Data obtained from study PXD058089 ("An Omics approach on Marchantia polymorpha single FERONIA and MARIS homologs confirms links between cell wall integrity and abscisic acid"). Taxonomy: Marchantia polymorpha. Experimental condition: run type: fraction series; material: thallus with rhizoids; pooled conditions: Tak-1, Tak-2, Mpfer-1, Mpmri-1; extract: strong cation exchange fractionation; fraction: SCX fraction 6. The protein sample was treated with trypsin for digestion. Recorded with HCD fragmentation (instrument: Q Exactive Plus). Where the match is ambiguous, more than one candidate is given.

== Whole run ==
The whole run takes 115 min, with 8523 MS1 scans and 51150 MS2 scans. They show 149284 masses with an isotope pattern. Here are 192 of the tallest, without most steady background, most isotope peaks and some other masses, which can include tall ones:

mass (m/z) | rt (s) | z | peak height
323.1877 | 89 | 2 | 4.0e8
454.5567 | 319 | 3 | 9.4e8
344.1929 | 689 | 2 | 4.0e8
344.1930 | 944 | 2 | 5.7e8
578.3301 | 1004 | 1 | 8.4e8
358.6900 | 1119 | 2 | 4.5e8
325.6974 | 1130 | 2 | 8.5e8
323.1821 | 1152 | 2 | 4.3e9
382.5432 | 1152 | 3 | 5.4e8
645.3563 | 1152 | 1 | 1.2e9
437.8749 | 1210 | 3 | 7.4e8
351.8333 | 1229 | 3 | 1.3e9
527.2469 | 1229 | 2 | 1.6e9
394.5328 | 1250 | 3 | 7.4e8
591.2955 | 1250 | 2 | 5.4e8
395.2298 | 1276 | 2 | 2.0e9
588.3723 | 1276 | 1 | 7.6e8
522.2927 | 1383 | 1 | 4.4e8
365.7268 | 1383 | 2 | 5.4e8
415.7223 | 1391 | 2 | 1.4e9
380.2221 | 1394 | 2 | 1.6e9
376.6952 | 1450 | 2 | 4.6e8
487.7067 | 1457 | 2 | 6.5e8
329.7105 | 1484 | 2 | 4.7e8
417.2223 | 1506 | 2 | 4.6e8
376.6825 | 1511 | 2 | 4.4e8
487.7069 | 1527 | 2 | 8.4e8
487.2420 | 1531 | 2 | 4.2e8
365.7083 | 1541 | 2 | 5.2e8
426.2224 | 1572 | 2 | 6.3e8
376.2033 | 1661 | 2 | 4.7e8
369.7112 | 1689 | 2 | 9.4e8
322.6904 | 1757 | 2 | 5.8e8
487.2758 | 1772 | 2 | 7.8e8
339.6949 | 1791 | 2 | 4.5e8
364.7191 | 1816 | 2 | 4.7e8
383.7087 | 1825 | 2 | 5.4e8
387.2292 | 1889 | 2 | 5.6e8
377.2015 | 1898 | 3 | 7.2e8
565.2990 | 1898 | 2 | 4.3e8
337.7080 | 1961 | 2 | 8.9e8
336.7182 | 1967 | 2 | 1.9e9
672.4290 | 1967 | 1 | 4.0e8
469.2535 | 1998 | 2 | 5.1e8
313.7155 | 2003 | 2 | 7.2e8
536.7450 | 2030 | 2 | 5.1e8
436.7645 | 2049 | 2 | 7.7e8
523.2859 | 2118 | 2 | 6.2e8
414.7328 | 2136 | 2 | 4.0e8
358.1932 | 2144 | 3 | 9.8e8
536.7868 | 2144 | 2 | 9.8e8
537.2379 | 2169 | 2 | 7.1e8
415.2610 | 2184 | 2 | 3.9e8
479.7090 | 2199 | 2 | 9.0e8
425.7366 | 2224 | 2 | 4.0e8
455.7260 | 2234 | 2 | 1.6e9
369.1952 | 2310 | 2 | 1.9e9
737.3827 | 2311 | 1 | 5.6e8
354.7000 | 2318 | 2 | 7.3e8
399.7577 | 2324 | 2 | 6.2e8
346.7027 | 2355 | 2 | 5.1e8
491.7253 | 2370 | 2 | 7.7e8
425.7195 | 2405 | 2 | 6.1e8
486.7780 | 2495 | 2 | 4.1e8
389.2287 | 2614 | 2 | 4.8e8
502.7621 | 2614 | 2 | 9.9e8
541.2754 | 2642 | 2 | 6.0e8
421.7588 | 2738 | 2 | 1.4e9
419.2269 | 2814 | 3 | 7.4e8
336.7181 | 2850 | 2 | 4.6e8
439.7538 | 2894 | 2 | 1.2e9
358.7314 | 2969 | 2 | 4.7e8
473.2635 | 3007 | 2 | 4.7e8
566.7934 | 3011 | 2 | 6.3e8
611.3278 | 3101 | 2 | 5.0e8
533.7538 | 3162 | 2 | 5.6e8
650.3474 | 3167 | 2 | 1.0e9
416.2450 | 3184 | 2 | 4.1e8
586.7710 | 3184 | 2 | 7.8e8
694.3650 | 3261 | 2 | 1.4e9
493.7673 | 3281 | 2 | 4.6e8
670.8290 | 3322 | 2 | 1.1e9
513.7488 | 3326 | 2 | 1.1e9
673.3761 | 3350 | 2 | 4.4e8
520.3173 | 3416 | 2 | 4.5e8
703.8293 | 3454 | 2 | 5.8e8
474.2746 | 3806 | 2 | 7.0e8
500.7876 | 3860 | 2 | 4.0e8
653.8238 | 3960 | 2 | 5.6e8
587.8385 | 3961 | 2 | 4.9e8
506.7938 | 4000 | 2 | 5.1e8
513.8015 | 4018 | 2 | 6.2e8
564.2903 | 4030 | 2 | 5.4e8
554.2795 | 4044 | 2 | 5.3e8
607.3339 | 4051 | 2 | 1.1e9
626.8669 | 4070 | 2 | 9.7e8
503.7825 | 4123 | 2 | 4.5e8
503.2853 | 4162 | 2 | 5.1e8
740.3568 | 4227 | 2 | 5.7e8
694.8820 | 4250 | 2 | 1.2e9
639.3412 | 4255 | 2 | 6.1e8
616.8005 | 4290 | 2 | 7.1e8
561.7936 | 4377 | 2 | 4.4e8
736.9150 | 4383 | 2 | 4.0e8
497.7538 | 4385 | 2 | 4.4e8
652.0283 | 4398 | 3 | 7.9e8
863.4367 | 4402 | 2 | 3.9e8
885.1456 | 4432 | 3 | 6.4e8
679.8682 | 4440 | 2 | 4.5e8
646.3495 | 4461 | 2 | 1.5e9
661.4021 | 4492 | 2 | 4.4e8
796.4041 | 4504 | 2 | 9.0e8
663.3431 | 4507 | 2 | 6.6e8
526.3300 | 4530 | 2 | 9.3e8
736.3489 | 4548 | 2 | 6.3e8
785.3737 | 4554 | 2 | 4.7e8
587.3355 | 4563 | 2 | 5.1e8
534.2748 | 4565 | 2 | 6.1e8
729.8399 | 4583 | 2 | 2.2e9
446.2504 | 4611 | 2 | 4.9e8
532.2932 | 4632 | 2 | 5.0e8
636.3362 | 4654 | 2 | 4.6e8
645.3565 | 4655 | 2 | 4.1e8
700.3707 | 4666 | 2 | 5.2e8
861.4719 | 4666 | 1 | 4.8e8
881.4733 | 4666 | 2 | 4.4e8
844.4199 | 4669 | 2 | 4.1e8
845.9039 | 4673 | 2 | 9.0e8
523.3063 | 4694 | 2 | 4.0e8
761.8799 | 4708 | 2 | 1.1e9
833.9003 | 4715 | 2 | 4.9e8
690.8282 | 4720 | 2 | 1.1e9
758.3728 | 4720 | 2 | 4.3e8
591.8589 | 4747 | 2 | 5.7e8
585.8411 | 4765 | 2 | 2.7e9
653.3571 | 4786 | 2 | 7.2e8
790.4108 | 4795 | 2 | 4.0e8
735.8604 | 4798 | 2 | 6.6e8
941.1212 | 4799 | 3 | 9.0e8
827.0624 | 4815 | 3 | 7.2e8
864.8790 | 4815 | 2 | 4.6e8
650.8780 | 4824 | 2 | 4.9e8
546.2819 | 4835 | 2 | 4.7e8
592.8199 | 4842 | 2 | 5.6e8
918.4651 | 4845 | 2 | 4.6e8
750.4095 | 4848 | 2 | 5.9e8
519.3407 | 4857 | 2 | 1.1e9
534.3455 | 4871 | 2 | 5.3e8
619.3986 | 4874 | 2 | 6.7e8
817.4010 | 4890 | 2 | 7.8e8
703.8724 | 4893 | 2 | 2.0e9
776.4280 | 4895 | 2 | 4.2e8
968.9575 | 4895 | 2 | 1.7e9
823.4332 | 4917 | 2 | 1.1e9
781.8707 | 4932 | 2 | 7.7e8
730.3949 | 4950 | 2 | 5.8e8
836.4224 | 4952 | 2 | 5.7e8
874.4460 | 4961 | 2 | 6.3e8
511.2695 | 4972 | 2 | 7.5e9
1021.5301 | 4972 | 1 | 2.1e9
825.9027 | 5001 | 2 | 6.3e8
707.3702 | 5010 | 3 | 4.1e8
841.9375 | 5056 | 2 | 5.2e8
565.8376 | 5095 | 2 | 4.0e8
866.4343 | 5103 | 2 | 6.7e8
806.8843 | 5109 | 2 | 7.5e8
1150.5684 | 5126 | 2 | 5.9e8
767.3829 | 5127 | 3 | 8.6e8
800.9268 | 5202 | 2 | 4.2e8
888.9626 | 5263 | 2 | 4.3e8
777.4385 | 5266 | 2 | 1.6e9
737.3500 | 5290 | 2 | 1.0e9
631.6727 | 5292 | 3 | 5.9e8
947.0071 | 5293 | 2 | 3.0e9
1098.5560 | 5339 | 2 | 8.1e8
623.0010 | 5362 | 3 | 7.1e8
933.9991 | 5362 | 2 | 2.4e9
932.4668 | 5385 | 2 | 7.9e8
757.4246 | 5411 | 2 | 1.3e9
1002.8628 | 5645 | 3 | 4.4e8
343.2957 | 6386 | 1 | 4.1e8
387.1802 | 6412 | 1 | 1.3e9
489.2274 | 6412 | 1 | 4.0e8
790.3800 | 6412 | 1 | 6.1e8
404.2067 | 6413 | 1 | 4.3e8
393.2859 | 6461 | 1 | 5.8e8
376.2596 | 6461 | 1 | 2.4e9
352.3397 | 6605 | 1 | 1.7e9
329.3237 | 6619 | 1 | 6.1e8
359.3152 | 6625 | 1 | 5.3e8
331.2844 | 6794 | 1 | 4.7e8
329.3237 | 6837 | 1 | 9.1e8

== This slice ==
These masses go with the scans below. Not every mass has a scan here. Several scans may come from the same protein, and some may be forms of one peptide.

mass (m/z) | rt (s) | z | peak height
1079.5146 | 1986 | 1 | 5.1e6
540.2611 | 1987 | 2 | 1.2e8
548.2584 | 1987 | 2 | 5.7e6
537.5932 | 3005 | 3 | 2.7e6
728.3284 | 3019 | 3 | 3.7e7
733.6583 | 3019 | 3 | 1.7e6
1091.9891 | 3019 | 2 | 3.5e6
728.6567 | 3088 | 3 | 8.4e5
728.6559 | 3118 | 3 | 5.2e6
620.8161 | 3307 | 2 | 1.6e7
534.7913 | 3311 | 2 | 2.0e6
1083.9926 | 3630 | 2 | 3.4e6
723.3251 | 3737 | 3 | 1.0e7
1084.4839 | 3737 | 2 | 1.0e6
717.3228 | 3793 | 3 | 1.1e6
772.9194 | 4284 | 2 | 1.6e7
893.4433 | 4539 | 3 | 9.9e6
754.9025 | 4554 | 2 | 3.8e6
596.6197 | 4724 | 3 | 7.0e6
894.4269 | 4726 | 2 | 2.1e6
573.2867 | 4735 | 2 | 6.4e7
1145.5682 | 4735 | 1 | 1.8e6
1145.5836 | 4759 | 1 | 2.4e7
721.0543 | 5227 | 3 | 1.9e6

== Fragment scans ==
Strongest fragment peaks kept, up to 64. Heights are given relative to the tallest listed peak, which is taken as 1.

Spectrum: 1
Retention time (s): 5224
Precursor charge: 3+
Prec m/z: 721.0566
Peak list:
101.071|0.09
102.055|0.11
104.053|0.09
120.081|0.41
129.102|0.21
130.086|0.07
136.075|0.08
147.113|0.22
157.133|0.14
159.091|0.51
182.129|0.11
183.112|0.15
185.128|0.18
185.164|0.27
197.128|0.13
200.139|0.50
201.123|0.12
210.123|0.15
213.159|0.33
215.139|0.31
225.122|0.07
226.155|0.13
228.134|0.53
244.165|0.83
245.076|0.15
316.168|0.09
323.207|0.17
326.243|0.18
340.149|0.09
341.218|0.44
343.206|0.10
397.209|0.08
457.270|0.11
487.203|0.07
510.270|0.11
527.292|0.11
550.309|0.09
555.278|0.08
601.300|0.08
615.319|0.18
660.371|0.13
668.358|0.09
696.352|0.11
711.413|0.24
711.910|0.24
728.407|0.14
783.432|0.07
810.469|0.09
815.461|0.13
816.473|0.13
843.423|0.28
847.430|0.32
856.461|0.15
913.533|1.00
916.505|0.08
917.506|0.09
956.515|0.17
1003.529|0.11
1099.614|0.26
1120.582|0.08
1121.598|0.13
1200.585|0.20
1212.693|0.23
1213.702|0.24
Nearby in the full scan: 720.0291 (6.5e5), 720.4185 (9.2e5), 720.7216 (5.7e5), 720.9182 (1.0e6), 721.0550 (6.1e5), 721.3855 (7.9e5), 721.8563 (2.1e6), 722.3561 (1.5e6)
Best match: LSMP[Oxidation]GVPVAGIGFTGALASATPK at M+3
Estimated confidence: 55%
Next best: LSM[Oxidation]PGVPVAGIGFTGALASATPK at M+3 [30%]; none of these [15%]
Too few site-determining ions to place the modification firmly.
Protein: Cytidyltransferase-like domain-containing protein (Mp_3g25380, A0AAF6B4N3)
Peak labels for the first candidate: 104.053 immonium M | 120.081 immonium F | 129.102 y1-H2O | 130.086 y1-NH3 | 147.113 y1 | 183.112 b2-H2O | 201.123 b2 | 226.155 y2-H2O | 244.165 y2 | 601.300 b6 | 815.461 y9 | 916.505 y10 | 917.506 y10 iso1

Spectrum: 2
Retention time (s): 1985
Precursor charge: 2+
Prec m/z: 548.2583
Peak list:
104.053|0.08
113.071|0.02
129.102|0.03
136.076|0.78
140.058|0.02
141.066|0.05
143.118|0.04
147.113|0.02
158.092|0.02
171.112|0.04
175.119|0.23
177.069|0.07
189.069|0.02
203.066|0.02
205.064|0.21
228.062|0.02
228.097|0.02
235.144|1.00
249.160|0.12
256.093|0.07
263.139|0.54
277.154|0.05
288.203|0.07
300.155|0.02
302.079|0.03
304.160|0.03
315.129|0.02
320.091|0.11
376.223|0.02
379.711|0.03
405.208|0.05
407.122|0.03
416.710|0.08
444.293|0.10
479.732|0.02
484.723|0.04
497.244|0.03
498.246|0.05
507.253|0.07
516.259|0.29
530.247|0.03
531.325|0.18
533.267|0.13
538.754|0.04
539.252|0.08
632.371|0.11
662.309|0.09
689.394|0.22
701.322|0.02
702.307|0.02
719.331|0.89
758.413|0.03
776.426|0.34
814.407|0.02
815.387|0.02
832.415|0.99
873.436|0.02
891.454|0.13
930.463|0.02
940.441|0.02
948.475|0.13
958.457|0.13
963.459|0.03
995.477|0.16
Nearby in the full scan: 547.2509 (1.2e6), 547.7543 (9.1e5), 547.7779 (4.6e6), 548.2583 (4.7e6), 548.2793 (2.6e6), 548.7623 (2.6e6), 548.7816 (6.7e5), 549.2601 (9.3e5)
Best match: M[Oxidation]GDSGTSGVLR
Estimated confidence: 99%
Protein: Uncharacterized protein (AXG93_2139s1310, A0A176WK98)
Peak labels: 104.053 immonium M | 141.066 b2-CH4SO | 158.092 y1-NH3 | 175.119 y1 | 177.069 a2 | 205.064 b2 | 256.093 b3-CH4SO | 288.203 y2 | 302.079 b3-H2O | 320.091 b3 | 379.711 y8-H2O^2 | 407.122 b4 | 444.293 y4 | 516.259 precursor-CH4SO^2 | 531.325 y5 | 539.252 precursor-H2O^2 | 632.371 y6 | 689.394 y7 | 758.413 y8-H2O | 776.426 y8 | 873.436 y9-H2O | 891.454 y9 | 930.463 y10-H2O | 948.475 y10
Another precursor seems to contribute: VYLGEQTER (2+, m/z 547.78): 263.139 b2 | 304.160 y2 | 376.223 b3 | 405.208 y3 | 533.267 y4 | 662.309 y5 | 719.331 y6 | 832.415 y7 | 995.477 y8

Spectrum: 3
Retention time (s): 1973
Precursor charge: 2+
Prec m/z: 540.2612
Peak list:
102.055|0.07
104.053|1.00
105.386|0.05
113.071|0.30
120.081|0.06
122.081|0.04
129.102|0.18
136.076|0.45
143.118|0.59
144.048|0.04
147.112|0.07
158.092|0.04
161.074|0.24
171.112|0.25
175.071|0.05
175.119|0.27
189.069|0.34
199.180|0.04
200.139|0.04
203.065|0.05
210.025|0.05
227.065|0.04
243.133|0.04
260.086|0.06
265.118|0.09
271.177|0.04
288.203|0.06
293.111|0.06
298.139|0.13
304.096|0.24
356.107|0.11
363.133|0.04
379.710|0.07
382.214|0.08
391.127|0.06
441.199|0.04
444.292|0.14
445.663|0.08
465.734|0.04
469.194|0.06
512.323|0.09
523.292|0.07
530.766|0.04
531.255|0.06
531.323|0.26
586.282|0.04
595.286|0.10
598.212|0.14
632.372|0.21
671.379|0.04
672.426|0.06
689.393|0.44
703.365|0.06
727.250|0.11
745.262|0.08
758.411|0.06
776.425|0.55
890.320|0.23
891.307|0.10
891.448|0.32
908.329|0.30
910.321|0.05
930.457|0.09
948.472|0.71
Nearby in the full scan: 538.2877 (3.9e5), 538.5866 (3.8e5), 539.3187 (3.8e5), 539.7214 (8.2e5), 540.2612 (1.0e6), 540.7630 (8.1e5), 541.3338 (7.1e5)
Compared with scan 2, the neutral mass is about 15.99 Da lighter. Recurring here: that scan's y2, y4, y5, y6, y7, y8, y9 and y10. Moved by the same mass: that scan's b2 to 189.069, b3 to 304.096, b4 to 391.127.
Best match: MGDSGTSGVLR
Estimated confidence: 99%
Protein: Uncharacterized protein (AXG93_2139s1310, A0A176WK98)
Peak labels: 104.053 immonium M | 158.092 y1-NH3 | 161.074 a2 | 175.071 DS-CO internal | 175.119 y1 | 189.069 b2 | 203.065 DS internal | 260.086 GDS internal | 271.177 y2-NH3 | 288.203 y2 | 304.096 b3 | 363.133 a4 | 379.710 y8-H2O^2 | 391.127 b4 | 444.292 y4 | 465.734 y10-H2O^2 | 531.255 precursor-H2O^2 | 531.323 y5 | 632.372 y6 | 671.379 y7-H2O | 689.393 y7 | 758.411 y8-H2O | 776.425 y8 | 891.448 y9 | 930.457 y10-H2O | 948.472 y10

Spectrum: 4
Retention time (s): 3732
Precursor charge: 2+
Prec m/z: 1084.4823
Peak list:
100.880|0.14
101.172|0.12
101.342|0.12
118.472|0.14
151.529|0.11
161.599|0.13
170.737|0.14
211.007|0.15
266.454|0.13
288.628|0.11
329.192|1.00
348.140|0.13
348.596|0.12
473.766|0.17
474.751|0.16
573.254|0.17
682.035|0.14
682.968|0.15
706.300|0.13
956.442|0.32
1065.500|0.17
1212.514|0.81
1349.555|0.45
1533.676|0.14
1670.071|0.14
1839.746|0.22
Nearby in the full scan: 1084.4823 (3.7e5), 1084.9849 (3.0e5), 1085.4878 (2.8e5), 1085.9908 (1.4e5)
Best match: TTETAMAIHPTYYDEN[Deamidated]GPR
Estimated confidence: 90%
Protein: Uncharacterized protein (AXG93_2139s1310, A0A176WK98)
Peak labels: 329.192 y3 | 573.254 y5 | 706.300 b7 | 956.442 b9 | 1212.514 y10 | 1349.555 y11 | 1533.676 y13 | 1839.746 b16

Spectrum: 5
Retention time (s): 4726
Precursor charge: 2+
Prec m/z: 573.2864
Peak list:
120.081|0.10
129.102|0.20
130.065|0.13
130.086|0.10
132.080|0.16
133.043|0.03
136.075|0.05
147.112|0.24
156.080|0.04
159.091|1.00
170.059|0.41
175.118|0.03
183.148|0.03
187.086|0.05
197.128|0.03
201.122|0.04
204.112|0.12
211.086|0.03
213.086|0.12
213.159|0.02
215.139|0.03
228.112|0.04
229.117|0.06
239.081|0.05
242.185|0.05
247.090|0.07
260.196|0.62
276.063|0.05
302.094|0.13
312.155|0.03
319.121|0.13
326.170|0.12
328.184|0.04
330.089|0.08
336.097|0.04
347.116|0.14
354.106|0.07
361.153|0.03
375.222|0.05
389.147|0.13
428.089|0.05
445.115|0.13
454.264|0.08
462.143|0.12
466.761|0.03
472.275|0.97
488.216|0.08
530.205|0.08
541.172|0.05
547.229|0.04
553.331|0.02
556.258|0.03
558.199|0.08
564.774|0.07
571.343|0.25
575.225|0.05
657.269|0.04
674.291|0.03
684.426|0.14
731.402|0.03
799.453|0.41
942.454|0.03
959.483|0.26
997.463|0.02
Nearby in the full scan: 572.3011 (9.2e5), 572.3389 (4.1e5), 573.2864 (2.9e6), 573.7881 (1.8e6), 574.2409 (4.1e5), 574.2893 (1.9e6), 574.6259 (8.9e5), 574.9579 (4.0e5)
Best match: WC[Carbamidomethyl]DIVPDLK
Estimated confidence: 99%
Protein: Uncharacterized protein (AXG93_2139s1310, A0A176WK98)
Peak labels: 129.102 y1-H2O | 130.086 y1-NH3 | 133.043 immonium C(cam) | 147.112 y1 | 159.091 immonium W | 197.128 VP internal | 201.122 DI-CO internal | 213.086 PD internal | 213.159 IV internal | 229.117 DI internal | 242.185 y2-H2O | 260.196 y2 | 276.063 C[Carbamidomethyl]D internal | 312.155 VPD internal | 319.121 a2 | 326.170 PDL internal | 328.184 DIV internal | 347.116 b2 | 375.222 y3 | 389.147 C[Carbamidomethyl]DI internal | 454.264 y4-H2O | 462.143 b3 | 472.275 y4 | 488.216 C[Carbamidomethyl]DIV internal | 547.229 a4 | 553.331 y5-H2O | 564.774 precursor-NH3^2 | 571.343 y5 | 575.225 b4 | 674.291 b5 | 684.426 y6 | 799.453 y7 | 942.454 y8-NH3 | 959.483 y8

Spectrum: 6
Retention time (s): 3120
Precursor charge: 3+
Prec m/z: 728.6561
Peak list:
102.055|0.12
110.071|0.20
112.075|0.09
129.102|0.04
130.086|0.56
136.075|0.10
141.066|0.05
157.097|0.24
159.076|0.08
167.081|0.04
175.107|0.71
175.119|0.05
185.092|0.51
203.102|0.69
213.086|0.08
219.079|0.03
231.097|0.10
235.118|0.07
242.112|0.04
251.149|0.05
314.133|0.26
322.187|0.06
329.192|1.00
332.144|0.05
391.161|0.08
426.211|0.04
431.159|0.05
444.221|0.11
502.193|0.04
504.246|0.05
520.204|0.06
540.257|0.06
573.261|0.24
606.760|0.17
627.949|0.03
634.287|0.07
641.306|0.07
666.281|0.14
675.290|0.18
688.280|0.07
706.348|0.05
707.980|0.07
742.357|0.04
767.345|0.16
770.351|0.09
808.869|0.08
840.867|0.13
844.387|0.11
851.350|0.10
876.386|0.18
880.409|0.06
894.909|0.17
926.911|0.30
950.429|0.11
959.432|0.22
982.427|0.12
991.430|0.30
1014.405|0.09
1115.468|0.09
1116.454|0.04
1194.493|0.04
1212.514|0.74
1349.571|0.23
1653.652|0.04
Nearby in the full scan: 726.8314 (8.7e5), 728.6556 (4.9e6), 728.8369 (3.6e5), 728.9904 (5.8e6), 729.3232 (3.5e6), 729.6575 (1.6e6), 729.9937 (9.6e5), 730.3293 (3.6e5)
Relative to scan 4, the neutral mass is about 16.00 Da heavier. The peaks in common include that scan's y3, y5, y10 and y11.
Best match: TTETAM[Oxidation]AIHPTYYDEN[Deamidated]GPR
Estimated confidence: 99%
Protein: Uncharacterized protein (AXG93_2139s1310, A0A176WK98)
Peak labels: 102.055 immonium E | 110.071 immonium H | 136.075 immonium Y | 175.107 a2 | 175.119 y1 | 185.092 b2-H2O | 203.102 b2 | 213.086 TE-H2O internal | 219.079 AM[Oxidation] internal | 231.097 TE internal | 235.118 HP internal | 251.149 IH internal | 314.133 b3-H2O | 322.187 AIH internal | 329.192 y3 | 332.144 b3 | 391.161 TAM[Oxidation]A internal | 426.211 y4-H2O | 444.221 y4 | 573.261 y5 | 606.760 y10^2 | 666.281 y11-H2O^2 | 675.290 y11^2 | 767.345 y13^2 | 808.869 y14-CH4SO^2 | 840.867 y14^2 | 844.387 y15-CH4SO^2 | 851.350 y7 | 876.386 y15^2 | 894.909 y16-CH4SO^2 | 926.911 y16^2 | 959.432 y17-CH4SO^2 | 982.427 y17-H2O^2 | 991.430 y17^2 | 1014.405 y8 | 1115.468 y9 | 1194.493 y10-H2O | 1212.514 y10 | 1349.571 y11

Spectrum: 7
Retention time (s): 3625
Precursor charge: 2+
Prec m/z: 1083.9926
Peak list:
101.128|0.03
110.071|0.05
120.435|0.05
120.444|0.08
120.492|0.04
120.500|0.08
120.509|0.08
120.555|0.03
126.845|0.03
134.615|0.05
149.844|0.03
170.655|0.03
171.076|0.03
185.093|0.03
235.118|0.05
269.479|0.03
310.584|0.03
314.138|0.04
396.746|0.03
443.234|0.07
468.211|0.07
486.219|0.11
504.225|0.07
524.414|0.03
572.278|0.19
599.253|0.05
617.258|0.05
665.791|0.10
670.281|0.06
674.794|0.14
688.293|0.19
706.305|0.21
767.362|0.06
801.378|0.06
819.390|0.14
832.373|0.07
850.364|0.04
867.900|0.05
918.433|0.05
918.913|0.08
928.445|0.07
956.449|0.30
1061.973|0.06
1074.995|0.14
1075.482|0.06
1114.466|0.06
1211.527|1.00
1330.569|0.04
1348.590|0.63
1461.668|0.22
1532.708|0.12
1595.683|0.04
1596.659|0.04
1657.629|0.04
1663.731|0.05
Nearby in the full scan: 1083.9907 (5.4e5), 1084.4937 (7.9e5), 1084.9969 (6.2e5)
Against scan 4, this peptide measures about 0.98 Da lighter. Shared peaks include that scan's b7 and b9. Moved by the same mass: that scan's y5 to 572.278, y10 to 1211.527, y11 to 1348.590, y13 to 1532.708.
Best match: TTETAMAIHPTYYDENGPR
Estimated confidence: 99%
Protein: Uncharacterized protein (AXG93_2139s1310, A0A176WK98)
Peak labels: 110.071 immonium H | 185.093 b2-H2O | 235.118 HP internal | 314.138 b3-H2O | 443.234 y4 | 486.219 b5-H2O | 504.225 b5 | 572.278 y5 | 617.258 b6-H2O | 665.791 y11-H2O^2 | 670.281 y6-NH3 | 674.794 y11^2 | 688.293 b7-H2O | 706.305 b7 | 801.378 b8-H2O | 819.390 b8 | 832.373 y14^2 | 850.364 y7 | 867.900 y15^2 | 918.433 y16^2 | 928.445 a9 | 956.449 b9 | 1074.995 precursor-H2O^2 | 1075.482 precursor-NH3^2 | 1114.466 y9 | 1211.527 y10 | 1330.569 y11-H2O | 1348.590 y11 | 1461.668 y12 | 1532.708 y13 | 1595.683 b14 | 1663.731 y14

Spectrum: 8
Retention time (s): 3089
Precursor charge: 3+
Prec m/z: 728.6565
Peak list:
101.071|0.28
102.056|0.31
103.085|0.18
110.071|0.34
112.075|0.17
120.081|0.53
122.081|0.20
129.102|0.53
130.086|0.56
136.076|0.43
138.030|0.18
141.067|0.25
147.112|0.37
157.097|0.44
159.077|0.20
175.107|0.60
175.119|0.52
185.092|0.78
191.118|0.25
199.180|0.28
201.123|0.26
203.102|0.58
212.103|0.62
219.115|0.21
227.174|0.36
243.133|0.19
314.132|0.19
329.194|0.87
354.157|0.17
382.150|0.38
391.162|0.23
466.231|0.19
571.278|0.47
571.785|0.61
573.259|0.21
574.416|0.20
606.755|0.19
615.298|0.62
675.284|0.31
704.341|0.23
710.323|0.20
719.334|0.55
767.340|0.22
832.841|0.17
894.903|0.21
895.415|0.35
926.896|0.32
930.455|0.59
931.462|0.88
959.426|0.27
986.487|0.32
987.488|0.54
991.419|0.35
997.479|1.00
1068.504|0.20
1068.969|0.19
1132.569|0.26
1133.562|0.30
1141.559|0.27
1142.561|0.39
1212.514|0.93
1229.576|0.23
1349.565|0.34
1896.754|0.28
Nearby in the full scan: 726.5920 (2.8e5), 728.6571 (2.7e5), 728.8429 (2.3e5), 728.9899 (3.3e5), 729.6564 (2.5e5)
Same precursor as scan 6. Recurring here: that scan's y5, y10, y10^2, y11, y11^2, y13^2, y16^2 and y17^2.
Best match: TTETAM[Oxidation]AIHPTYYDEN[Deamidated]GPR
Estimated confidence: 90%
Protein: Uncharacterized protein (AXG93_2139s1310, A0A176WK98)
Peak labels: 102.056 immonium E | 110.071 immonium H | 136.076 immonium Y | 175.107 a2 | 175.119 y1 | 185.092 b2-H2O | 203.102 b2 | 314.132 b3-H2O | 329.194 y3 | 391.162 TAM[Oxidation]A internal | 573.259 y5 | 606.755 y10^2 | 675.284 y11^2 | 767.340 y13^2 | 894.903 y16-CH4SO^2 | 926.896 y16^2 | 959.426 y17-CH4SO^2 | 991.419 y17^2 | 1212.514 y10 | 1349.565 y11

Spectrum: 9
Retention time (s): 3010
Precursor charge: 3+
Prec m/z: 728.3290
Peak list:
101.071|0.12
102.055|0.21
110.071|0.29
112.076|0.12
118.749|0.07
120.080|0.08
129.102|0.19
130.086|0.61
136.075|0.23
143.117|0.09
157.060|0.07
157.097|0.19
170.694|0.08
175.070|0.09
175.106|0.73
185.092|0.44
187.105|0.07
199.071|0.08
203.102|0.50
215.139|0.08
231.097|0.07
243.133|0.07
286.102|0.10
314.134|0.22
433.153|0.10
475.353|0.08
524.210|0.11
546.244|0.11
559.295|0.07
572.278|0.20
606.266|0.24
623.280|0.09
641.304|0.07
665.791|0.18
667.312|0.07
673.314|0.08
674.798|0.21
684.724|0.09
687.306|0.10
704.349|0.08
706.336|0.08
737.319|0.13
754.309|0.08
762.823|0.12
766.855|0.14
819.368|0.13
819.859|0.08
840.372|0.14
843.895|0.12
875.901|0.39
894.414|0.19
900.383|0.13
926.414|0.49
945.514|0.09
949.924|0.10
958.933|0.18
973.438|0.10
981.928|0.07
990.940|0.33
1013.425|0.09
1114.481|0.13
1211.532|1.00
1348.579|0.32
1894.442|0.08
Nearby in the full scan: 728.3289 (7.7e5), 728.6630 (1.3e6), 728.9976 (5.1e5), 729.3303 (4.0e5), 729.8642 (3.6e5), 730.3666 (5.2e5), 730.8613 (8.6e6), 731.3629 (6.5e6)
Compared with scan 6, this peptide measures about 0.98 Da lighter. The peaks in common include scan 6's b2. Moved by the same mass, divided by the ion's charge: scan 6's y5 to 572.278, y8 to 1013.425, y9 to 1114.481, y10 to 1211.532, y10^2 to 606.266.
Best match: TTETAM[Oxidation]AIHPTYYDENGPR
Estimated confidence: 99%
Protein: Uncharacterized protein (AXG93_2139s1310, A0A176WK98)
Peak labels: 102.055 immonium E | 110.071 immonium H | 136.075 immonium Y | 175.106 a2 | 185.092 b2-H2O | 203.102 b2 | 231.097 TE internal | 314.134 b3-H2O | 572.278 y5 | 606.266 y10^2 | 665.791 y11-H2O^2 | 667.312 b12^2 | 674.798 y11^2 | 687.306 y6 | 766.855 y13^2 | 840.372 y14^2 | 843.895 y15-CH4SO^2 | 875.901 y15^2 | 894.414 y16-CH4SO^2 | 926.414 y16^2 | 958.933 y17-CH4SO^2 | 981.928 y17-H2O^2 | 990.940 y17^2 | 1013.425 y8 | 1114.481 y9 | 1211.532 y10 | 1348.579 y11

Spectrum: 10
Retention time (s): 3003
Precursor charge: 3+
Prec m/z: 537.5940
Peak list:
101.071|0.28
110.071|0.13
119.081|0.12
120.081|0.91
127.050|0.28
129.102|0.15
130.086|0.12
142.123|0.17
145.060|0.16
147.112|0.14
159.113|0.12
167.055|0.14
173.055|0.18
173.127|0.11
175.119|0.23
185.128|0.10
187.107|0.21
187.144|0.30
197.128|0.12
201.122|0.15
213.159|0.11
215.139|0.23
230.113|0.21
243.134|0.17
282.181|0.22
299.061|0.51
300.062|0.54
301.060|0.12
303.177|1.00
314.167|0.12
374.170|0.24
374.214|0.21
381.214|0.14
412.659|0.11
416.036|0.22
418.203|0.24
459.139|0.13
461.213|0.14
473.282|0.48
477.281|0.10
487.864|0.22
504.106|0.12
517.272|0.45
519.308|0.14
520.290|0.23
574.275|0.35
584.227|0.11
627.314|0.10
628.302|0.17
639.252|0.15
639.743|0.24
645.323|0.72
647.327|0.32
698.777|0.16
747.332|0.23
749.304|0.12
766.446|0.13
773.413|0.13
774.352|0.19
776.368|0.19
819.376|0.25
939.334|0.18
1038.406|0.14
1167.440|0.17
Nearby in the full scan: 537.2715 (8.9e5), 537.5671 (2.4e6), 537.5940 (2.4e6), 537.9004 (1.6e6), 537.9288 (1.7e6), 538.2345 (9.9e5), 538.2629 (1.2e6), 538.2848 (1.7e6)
Best match: GDPNHLNAFQVDQR
Estimated confidence: 99%
Protein: DNA-directed RNA polymerases I, II, and III subunit RPABC3 (MARPO_0108s0062, A0A2R6WCZ2)
Peak labels: 101.071 immonium Q | 110.071 immonium H | 120.081 immonium F | 145.060 a2 | 173.055 b2 | 175.119 y1 | 303.177 y2 | 314.167 y5-H2O^2 | 418.203 y3 | 461.213 NAFQ internal | 517.272 y4 | 627.314 y5-H2O | 628.302 y5-NH3 | 645.323 y5 | 647.327 PNHLNA internal | 819.376 b8

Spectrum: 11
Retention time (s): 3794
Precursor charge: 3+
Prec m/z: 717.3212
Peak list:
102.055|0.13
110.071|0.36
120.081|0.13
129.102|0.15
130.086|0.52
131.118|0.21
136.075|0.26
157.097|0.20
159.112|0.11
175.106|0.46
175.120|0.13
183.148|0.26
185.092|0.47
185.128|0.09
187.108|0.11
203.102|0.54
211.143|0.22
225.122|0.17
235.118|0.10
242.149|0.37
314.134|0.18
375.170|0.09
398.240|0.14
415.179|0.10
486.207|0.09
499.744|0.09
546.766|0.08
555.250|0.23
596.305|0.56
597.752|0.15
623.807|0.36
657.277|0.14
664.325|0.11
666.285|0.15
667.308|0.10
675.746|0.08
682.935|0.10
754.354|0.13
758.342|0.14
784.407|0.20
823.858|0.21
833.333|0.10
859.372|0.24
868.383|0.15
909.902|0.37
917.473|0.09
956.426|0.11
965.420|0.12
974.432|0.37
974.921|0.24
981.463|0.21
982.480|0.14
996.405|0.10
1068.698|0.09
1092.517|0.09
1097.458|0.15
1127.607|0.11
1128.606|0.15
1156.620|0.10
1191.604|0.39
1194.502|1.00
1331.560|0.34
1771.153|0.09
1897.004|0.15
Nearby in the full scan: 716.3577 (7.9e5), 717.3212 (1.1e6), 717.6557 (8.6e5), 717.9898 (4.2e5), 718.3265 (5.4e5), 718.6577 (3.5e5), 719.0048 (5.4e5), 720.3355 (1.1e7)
Relative to scan 7, this peptide measures about 17.03 Da lighter. Shifted by that mass: scan 7's y5 to 555.250, y7 to 833.333, y9 to 1097.458, y10 to 1194.502, y11 to 1331.560.
Best match: TTETAMAIHPTYYDEN[Ammonia-loss]GPR
Estimated confidence: 70%
Next best: none of these [30%]
Protein: Uncharacterized protein (AXG93_2139s1310, A0A176WK98), if the peptide is right
Peak labels: 102.055 immonium E | 110.071 immonium H | 136.075 immonium Y | 175.106 a2 | 175.120 y1 | 185.092 b2-H2O | 185.128 AI internal | 203.102 b2 | 235.118 HP internal | 314.134 b3-H2O | 375.170 TAMA internal | 415.179 b4-H2O | 555.250 y5 | 597.752 y10^2 | 657.277 y11-H2O^2 | 666.285 y11^2 | 758.342 y13^2 | 823.858 y14^2 | 833.333 y7 | 859.372 y15^2 | 909.902 y16^2 | 965.420 y17-H2O^2 | 974.432 y17^2 | 996.405 y8 | 1097.458 y9 | 1194.502 y10 | 1331.560 y11

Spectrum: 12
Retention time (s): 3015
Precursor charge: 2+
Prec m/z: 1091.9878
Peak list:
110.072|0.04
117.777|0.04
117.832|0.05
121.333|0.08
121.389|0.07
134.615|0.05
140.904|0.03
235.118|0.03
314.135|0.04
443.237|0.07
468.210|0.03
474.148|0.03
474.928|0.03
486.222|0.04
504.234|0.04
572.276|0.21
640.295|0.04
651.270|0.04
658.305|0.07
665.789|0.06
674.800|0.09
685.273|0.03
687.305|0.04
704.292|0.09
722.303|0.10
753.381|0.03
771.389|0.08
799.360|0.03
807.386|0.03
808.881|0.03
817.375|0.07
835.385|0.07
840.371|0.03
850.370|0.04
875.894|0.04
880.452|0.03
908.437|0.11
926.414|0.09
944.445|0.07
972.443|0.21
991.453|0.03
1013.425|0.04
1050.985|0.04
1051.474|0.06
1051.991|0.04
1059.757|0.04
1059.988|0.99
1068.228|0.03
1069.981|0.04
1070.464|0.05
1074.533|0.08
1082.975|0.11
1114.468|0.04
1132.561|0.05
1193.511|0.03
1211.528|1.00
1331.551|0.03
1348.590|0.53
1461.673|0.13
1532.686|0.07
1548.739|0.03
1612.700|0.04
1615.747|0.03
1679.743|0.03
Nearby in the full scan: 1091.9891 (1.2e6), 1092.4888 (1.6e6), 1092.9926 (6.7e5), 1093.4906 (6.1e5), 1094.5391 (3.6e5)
Same neutral mass as scan 9, at another charge and at about the same time. Recurring here: scan 9's y8, y9, y10, y11, y11^2, y14^2, y15^2 and y16^2.
Best match: TTETAM[Oxidation]AIHPTYYDENGPR
Estimated confidence: 99%
Protein: Uncharacterized protein (AXG93_2139s1310, A0A176WK98)
Peak labels: 110.072 immonium H | 235.118 HP internal | 314.135 b3-H2O | 443.237 y4 | 486.222 b5-H2O | 504.234 b5 | 572.276 y5 | 651.270 b6 | 658.305 b12-H2O^2 | 665.789 y11-H2O^2 | 674.800 y11^2 | 687.305 y6 | 704.292 b7-H2O | 722.303 b7 | 771.389 b8-CH4SO | 807.386 a8 | 817.375 b8-H2O | 835.385 b8 | 840.371 y14^2 | 850.370 y7 | 875.894 y15^2 | 926.414 y16^2 | 944.445 a9 | 972.443 b9 | 1013.425 y8 | 1051.474 b10-H2O | 1059.988 precursor-CH4SO^2 | 1082.975 precursor-H2O^2 | 1114.468 y9 | 1193.511 y10-H2O | 1211.528 y10 | 1331.551 y11-NH3 | 1348.590 y11 | 1461.673 y12 | 1532.686 y13 | 1615.747 y14-CH4SO | 1679.743 y14

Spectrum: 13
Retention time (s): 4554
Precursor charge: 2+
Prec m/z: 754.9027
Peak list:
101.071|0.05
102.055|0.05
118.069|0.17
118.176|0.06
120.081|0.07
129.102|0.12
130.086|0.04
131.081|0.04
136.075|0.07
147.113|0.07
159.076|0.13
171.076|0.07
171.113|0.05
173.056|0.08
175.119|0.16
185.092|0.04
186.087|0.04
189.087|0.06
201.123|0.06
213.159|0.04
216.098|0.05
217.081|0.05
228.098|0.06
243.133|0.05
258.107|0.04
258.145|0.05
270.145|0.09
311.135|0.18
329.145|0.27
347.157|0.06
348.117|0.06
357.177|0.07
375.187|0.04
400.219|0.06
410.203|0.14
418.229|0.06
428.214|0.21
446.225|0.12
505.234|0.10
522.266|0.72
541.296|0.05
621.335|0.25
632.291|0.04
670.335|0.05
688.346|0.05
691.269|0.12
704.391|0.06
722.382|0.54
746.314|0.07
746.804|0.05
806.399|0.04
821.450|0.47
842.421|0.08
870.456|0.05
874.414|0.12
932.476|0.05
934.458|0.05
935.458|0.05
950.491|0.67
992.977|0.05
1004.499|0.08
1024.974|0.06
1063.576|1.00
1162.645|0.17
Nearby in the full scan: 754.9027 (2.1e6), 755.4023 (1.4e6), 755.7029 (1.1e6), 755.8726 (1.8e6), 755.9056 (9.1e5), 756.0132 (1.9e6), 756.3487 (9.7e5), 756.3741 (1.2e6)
Best match: ASSTVLEVTVPYSR
Estimated confidence: 99%
Protein: Cytidyltransferase-like domain-containing protein (Mp_3g25380, A0AAF6B4N3)
Peak labels: 102.055 immonium E | 131.081 a2 | 136.075 immonium Y | 159.076 b2 | 171.076 ST-H2O internal | 175.119 y1 | 189.087 ST internal | 201.123 TV internal | 213.159 VL internal | 228.098 b3-H2O | 243.133 LE internal | 329.145 b4-H2O | 347.157 b4 | 375.187 SSTV internal | 418.229 a5 | 428.214 b5-H2O | 446.225 b5 | 522.266 y4 | 541.296 b6-H2O | 621.335 y5 | 670.335 b7-H2O | 688.346 b7 | 722.382 y6 | 821.450 y7 | 870.456 b9-H2O | 932.476 y8-H2O | 950.491 y8 | 1063.576 y9 | 1162.645 y10

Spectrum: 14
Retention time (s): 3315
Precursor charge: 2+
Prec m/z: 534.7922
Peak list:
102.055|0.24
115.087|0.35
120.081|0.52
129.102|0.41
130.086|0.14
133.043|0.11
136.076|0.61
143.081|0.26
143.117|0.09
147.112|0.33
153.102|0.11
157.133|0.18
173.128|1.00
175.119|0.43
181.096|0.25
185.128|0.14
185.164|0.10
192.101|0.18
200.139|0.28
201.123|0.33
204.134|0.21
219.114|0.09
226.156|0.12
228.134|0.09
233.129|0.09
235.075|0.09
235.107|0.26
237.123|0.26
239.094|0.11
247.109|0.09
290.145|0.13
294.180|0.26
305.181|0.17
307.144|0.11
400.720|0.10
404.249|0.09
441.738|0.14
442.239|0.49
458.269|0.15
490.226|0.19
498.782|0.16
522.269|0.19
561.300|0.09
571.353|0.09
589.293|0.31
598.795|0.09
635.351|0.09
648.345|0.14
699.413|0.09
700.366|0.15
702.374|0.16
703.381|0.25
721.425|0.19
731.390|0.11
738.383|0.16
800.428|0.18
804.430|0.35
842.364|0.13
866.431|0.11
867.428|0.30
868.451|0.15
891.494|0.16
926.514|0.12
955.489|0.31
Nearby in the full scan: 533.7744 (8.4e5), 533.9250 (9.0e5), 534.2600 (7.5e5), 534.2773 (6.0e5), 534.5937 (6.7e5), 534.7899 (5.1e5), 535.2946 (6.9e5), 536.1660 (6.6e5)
Best match: ISM[Oxidation]LQYLGK
Estimated confidence: 99%
Protein: Cytidyltransferase-like domain-containing protein (Mp_3g25380, A0AAF6B4N3)
Peak labels: 129.102 y1-H2O | 130.086 y1-NH3 | 136.076 immonium Y | 147.112 y1 | 173.128 a2 | 201.123 b2 | 204.134 y2 | 721.425 y6 | 868.451 y7 | 891.494 y8-CH4SO | 955.489 y8

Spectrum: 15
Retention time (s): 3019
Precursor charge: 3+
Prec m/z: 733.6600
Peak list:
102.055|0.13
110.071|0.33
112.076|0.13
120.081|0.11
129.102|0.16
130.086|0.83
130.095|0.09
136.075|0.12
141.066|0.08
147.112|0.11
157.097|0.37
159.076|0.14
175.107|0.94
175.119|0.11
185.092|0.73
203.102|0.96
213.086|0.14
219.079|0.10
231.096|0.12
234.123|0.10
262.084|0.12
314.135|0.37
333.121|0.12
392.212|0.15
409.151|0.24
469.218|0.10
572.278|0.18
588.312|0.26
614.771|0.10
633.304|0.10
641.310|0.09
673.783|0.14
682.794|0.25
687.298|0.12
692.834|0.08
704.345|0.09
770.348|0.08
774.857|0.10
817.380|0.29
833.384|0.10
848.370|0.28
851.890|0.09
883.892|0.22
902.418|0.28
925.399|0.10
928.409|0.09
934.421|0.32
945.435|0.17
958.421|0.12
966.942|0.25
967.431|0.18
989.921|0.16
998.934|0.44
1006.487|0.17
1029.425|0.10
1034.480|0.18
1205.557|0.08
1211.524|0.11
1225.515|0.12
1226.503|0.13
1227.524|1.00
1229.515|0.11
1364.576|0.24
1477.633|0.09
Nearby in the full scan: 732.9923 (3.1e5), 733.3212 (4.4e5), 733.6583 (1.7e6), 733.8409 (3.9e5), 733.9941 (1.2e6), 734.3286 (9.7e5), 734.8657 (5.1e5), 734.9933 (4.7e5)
Best match: TTETAM[Oxidation]AIHP[Oxidation]TYYDENGPR
Estimated confidence: 30%
Next best: TTETAM[Oxidation]AIH[Oxidation]PTYYDENGPR [5%]; none of these [65%]
Too few site-determining ions to place the modification firmly.
Protein: Uncharacterized protein (AXG93_2139s1310, A0A176WK98), if the peptide is right
Peak labels for the first candidate: 102.055 immonium E | 110.071 immonium H | 136.075 immonium Y | 175.107 a2 | 175.119 y1 | 185.092 b2-H2O | 203.102 b2 | 213.086 TE-H2O internal | 219.079 AM[Oxidation] internal | 231.096 TE internal | 314.135 b3-H2O | 469.218 M[Oxidation]AIH internal | 572.278 y5 | 673.783 y11-H2O^2 | 682.794 y11^2 | 687.298 y6 | 774.857 y13^2 | 817.380 b8-H2O | 848.370 y14^2 | 851.890 y15-CH4SO^2 | 883.892 y15^2 | 902.418 y16-CH4SO^2 | 925.399 y16-H2O^2 | 934.421 y16^2 | 966.942 y17-CH4SO^2 | 989.921 y17-H2O^2 | 998.934 y17^2 | 1227.524 y10 | 1364.576 y11

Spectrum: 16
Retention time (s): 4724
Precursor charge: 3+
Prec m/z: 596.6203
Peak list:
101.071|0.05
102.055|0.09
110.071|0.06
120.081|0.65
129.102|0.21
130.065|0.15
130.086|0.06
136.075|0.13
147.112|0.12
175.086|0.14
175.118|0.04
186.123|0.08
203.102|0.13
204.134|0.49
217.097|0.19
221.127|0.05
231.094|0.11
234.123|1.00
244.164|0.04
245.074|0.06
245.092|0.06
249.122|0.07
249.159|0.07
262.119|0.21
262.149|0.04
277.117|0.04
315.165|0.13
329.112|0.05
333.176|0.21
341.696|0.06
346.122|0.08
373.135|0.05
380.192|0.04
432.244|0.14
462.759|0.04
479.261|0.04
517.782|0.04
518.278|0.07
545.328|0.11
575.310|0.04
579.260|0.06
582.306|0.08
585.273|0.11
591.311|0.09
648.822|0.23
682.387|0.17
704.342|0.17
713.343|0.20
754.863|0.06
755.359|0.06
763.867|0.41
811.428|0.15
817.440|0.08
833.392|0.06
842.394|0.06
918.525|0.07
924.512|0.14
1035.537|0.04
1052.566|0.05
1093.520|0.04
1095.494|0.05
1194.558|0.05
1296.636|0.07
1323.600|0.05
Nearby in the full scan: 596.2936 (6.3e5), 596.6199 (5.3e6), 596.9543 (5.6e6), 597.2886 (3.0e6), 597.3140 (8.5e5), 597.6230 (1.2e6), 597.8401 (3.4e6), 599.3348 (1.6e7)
Best match: NFTEDEQLEHLVEGK
Estimated confidence: 99%
Protein: Cytidyltransferase-like domain-containing protein (Mp_3g25380, A0AAF6B4N3)
Peak labels: 101.071 immonium Q | 102.055 immonium E | 110.071 immonium H | 120.081 immonium F | 129.102 y1-H2O | 130.086 y1-NH3 | 147.112 y1 | 186.123 y2-H2O | 204.134 y2 | 221.127 FT-CO internal | 234.123 a2 | 245.074 ED internal | 245.092 b2-NH3 | 249.122 FT internal | 262.119 b2 | 315.165 y3-H2O | 333.176 y3 | 341.696 y6^2 | 346.122 TED internal | 373.135 DEQ internal | 380.192 LEH internal | 432.244 y4 | 462.759 y8^2 | 479.261 EHLV internal | 517.782 y9-H2O^2 | 518.278 y9-NH3^2 | 545.328 y5 | 582.306 y10-H2O^2 | 591.311 y10^2 | 648.822 y11^2 | 682.387 y6 | 704.342 y12-H2O^2 | 713.343 y12^2 | 754.863 y13-H2O^2 | 755.359 y13-NH3^2 | 763.867 y13^2 | 811.428 y7 | 924.512 y8 | 1035.537 y9-NH3 | 1052.566 y9 | 1296.636 y11

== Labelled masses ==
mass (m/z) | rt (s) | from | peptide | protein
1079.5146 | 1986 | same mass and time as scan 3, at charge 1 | MGDSGTSGVLR | Uncharacterized protein (A0A176WK98)
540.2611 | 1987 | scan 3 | MGDSGTSGVLR | Uncharacterized protein (A0A176WK98)
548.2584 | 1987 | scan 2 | M[Oxidation]GDSGTSGVLR | Uncharacterized protein (A0A176WK98)
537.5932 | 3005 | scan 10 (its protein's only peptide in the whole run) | GDPNHLNAFQVDQR | DNA-directed RNA polymerases I, II, and III subunit RPABC3 (A0A2R6WCZ2) (rests on one peptide)
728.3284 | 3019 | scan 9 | TTETAM[Oxidation]AIHPTYYDENGPR | Uncharacterized protein (A0A176WK98)
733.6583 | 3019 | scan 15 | TTETAM[Oxidation]AIHP[Oxidation]TYYDENGPR (only a guess) | Uncharacterized protein (A0A176WK98), if the peptide is right
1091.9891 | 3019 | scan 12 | TTETAM[Oxidation]AIHPTYYDENGPR | Uncharacterized protein (A0A176WK98)
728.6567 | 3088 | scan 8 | TTETAM[Oxidation]AIHPTYYDEN[Deamidated]GPR | Uncharacterized protein (A0A176WK98)
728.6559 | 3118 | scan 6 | TTETAM[Oxidation]AIHPTYYDEN[Deamidated]GPR | Uncharacterized protein (A0A176WK98)
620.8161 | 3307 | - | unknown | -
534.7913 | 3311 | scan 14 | ISM[Oxidation]LQYLGK | Cytidyltransferase-like domain-containing protein (A0AAF6B4N3)
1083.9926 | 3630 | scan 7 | TTETAMAIHPTYYDENGPR | Uncharacterized protein (A0A176WK98)
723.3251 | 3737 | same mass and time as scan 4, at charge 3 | TTETAMAIHPTYYDEN[Deamidated]GPR | Uncharacterized protein (A0A176WK98)
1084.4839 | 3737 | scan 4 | TTETAMAIHPTYYDEN[Deamidated]GPR | Uncharacterized protein (A0A176WK98)
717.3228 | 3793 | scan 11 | TTETAMAIHPTYYDEN[Ammonia-loss]GPR (uncertain) | Uncharacterized protein (A0A176WK98), if the peptide is right
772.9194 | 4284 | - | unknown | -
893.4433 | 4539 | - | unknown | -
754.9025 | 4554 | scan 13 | ASSTVLEVTVPYSR | Cytidyltransferase-like domain-containing protein (A0AAF6B4N3)
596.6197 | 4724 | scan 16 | NFTEDEQLEHLVEGK | Cytidyltransferase-like domain-containing protein (A0AAF6B4N3)
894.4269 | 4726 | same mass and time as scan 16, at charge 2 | NFTEDEQLEHLVEGK | Cytidyltransferase-like domain-containing protein (A0AAF6B4N3)
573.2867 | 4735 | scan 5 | WC[Carbamidomethyl]DIVPDLK | Uncharacterized protein (A0A176WK98)
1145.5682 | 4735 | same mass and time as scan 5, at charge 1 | WC[Carbamidomethyl]DIVPDLK | Uncharacterized protein (A0A176WK98)
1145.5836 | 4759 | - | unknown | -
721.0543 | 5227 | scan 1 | LSMP[Oxidation]GVPVAGIGFTGALASATPK at M+3 (site uncertain) | Cytidyltransferase-like domain-containing protein (A0AAF6B4N3)

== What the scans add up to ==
- Scans 1, 13, 14 and 16: 4 peptides of Cytidyltransferase-like domain-containing protein (Mp_3g25380, A0AAF6B4N3). These scans cover residues 40-62, 87-109 and 181-195 of its 386 residues.
- Scans 2, 3, 4, 5, 6, 7, 8, 9 and 12: 3 peptides of Uncharacterized protein (AXG93_2139s1310, A0A176WK98). These scans cover residues 45-55 and 76-103 of its 159 residues. Scans 11 and 15 may belong here too.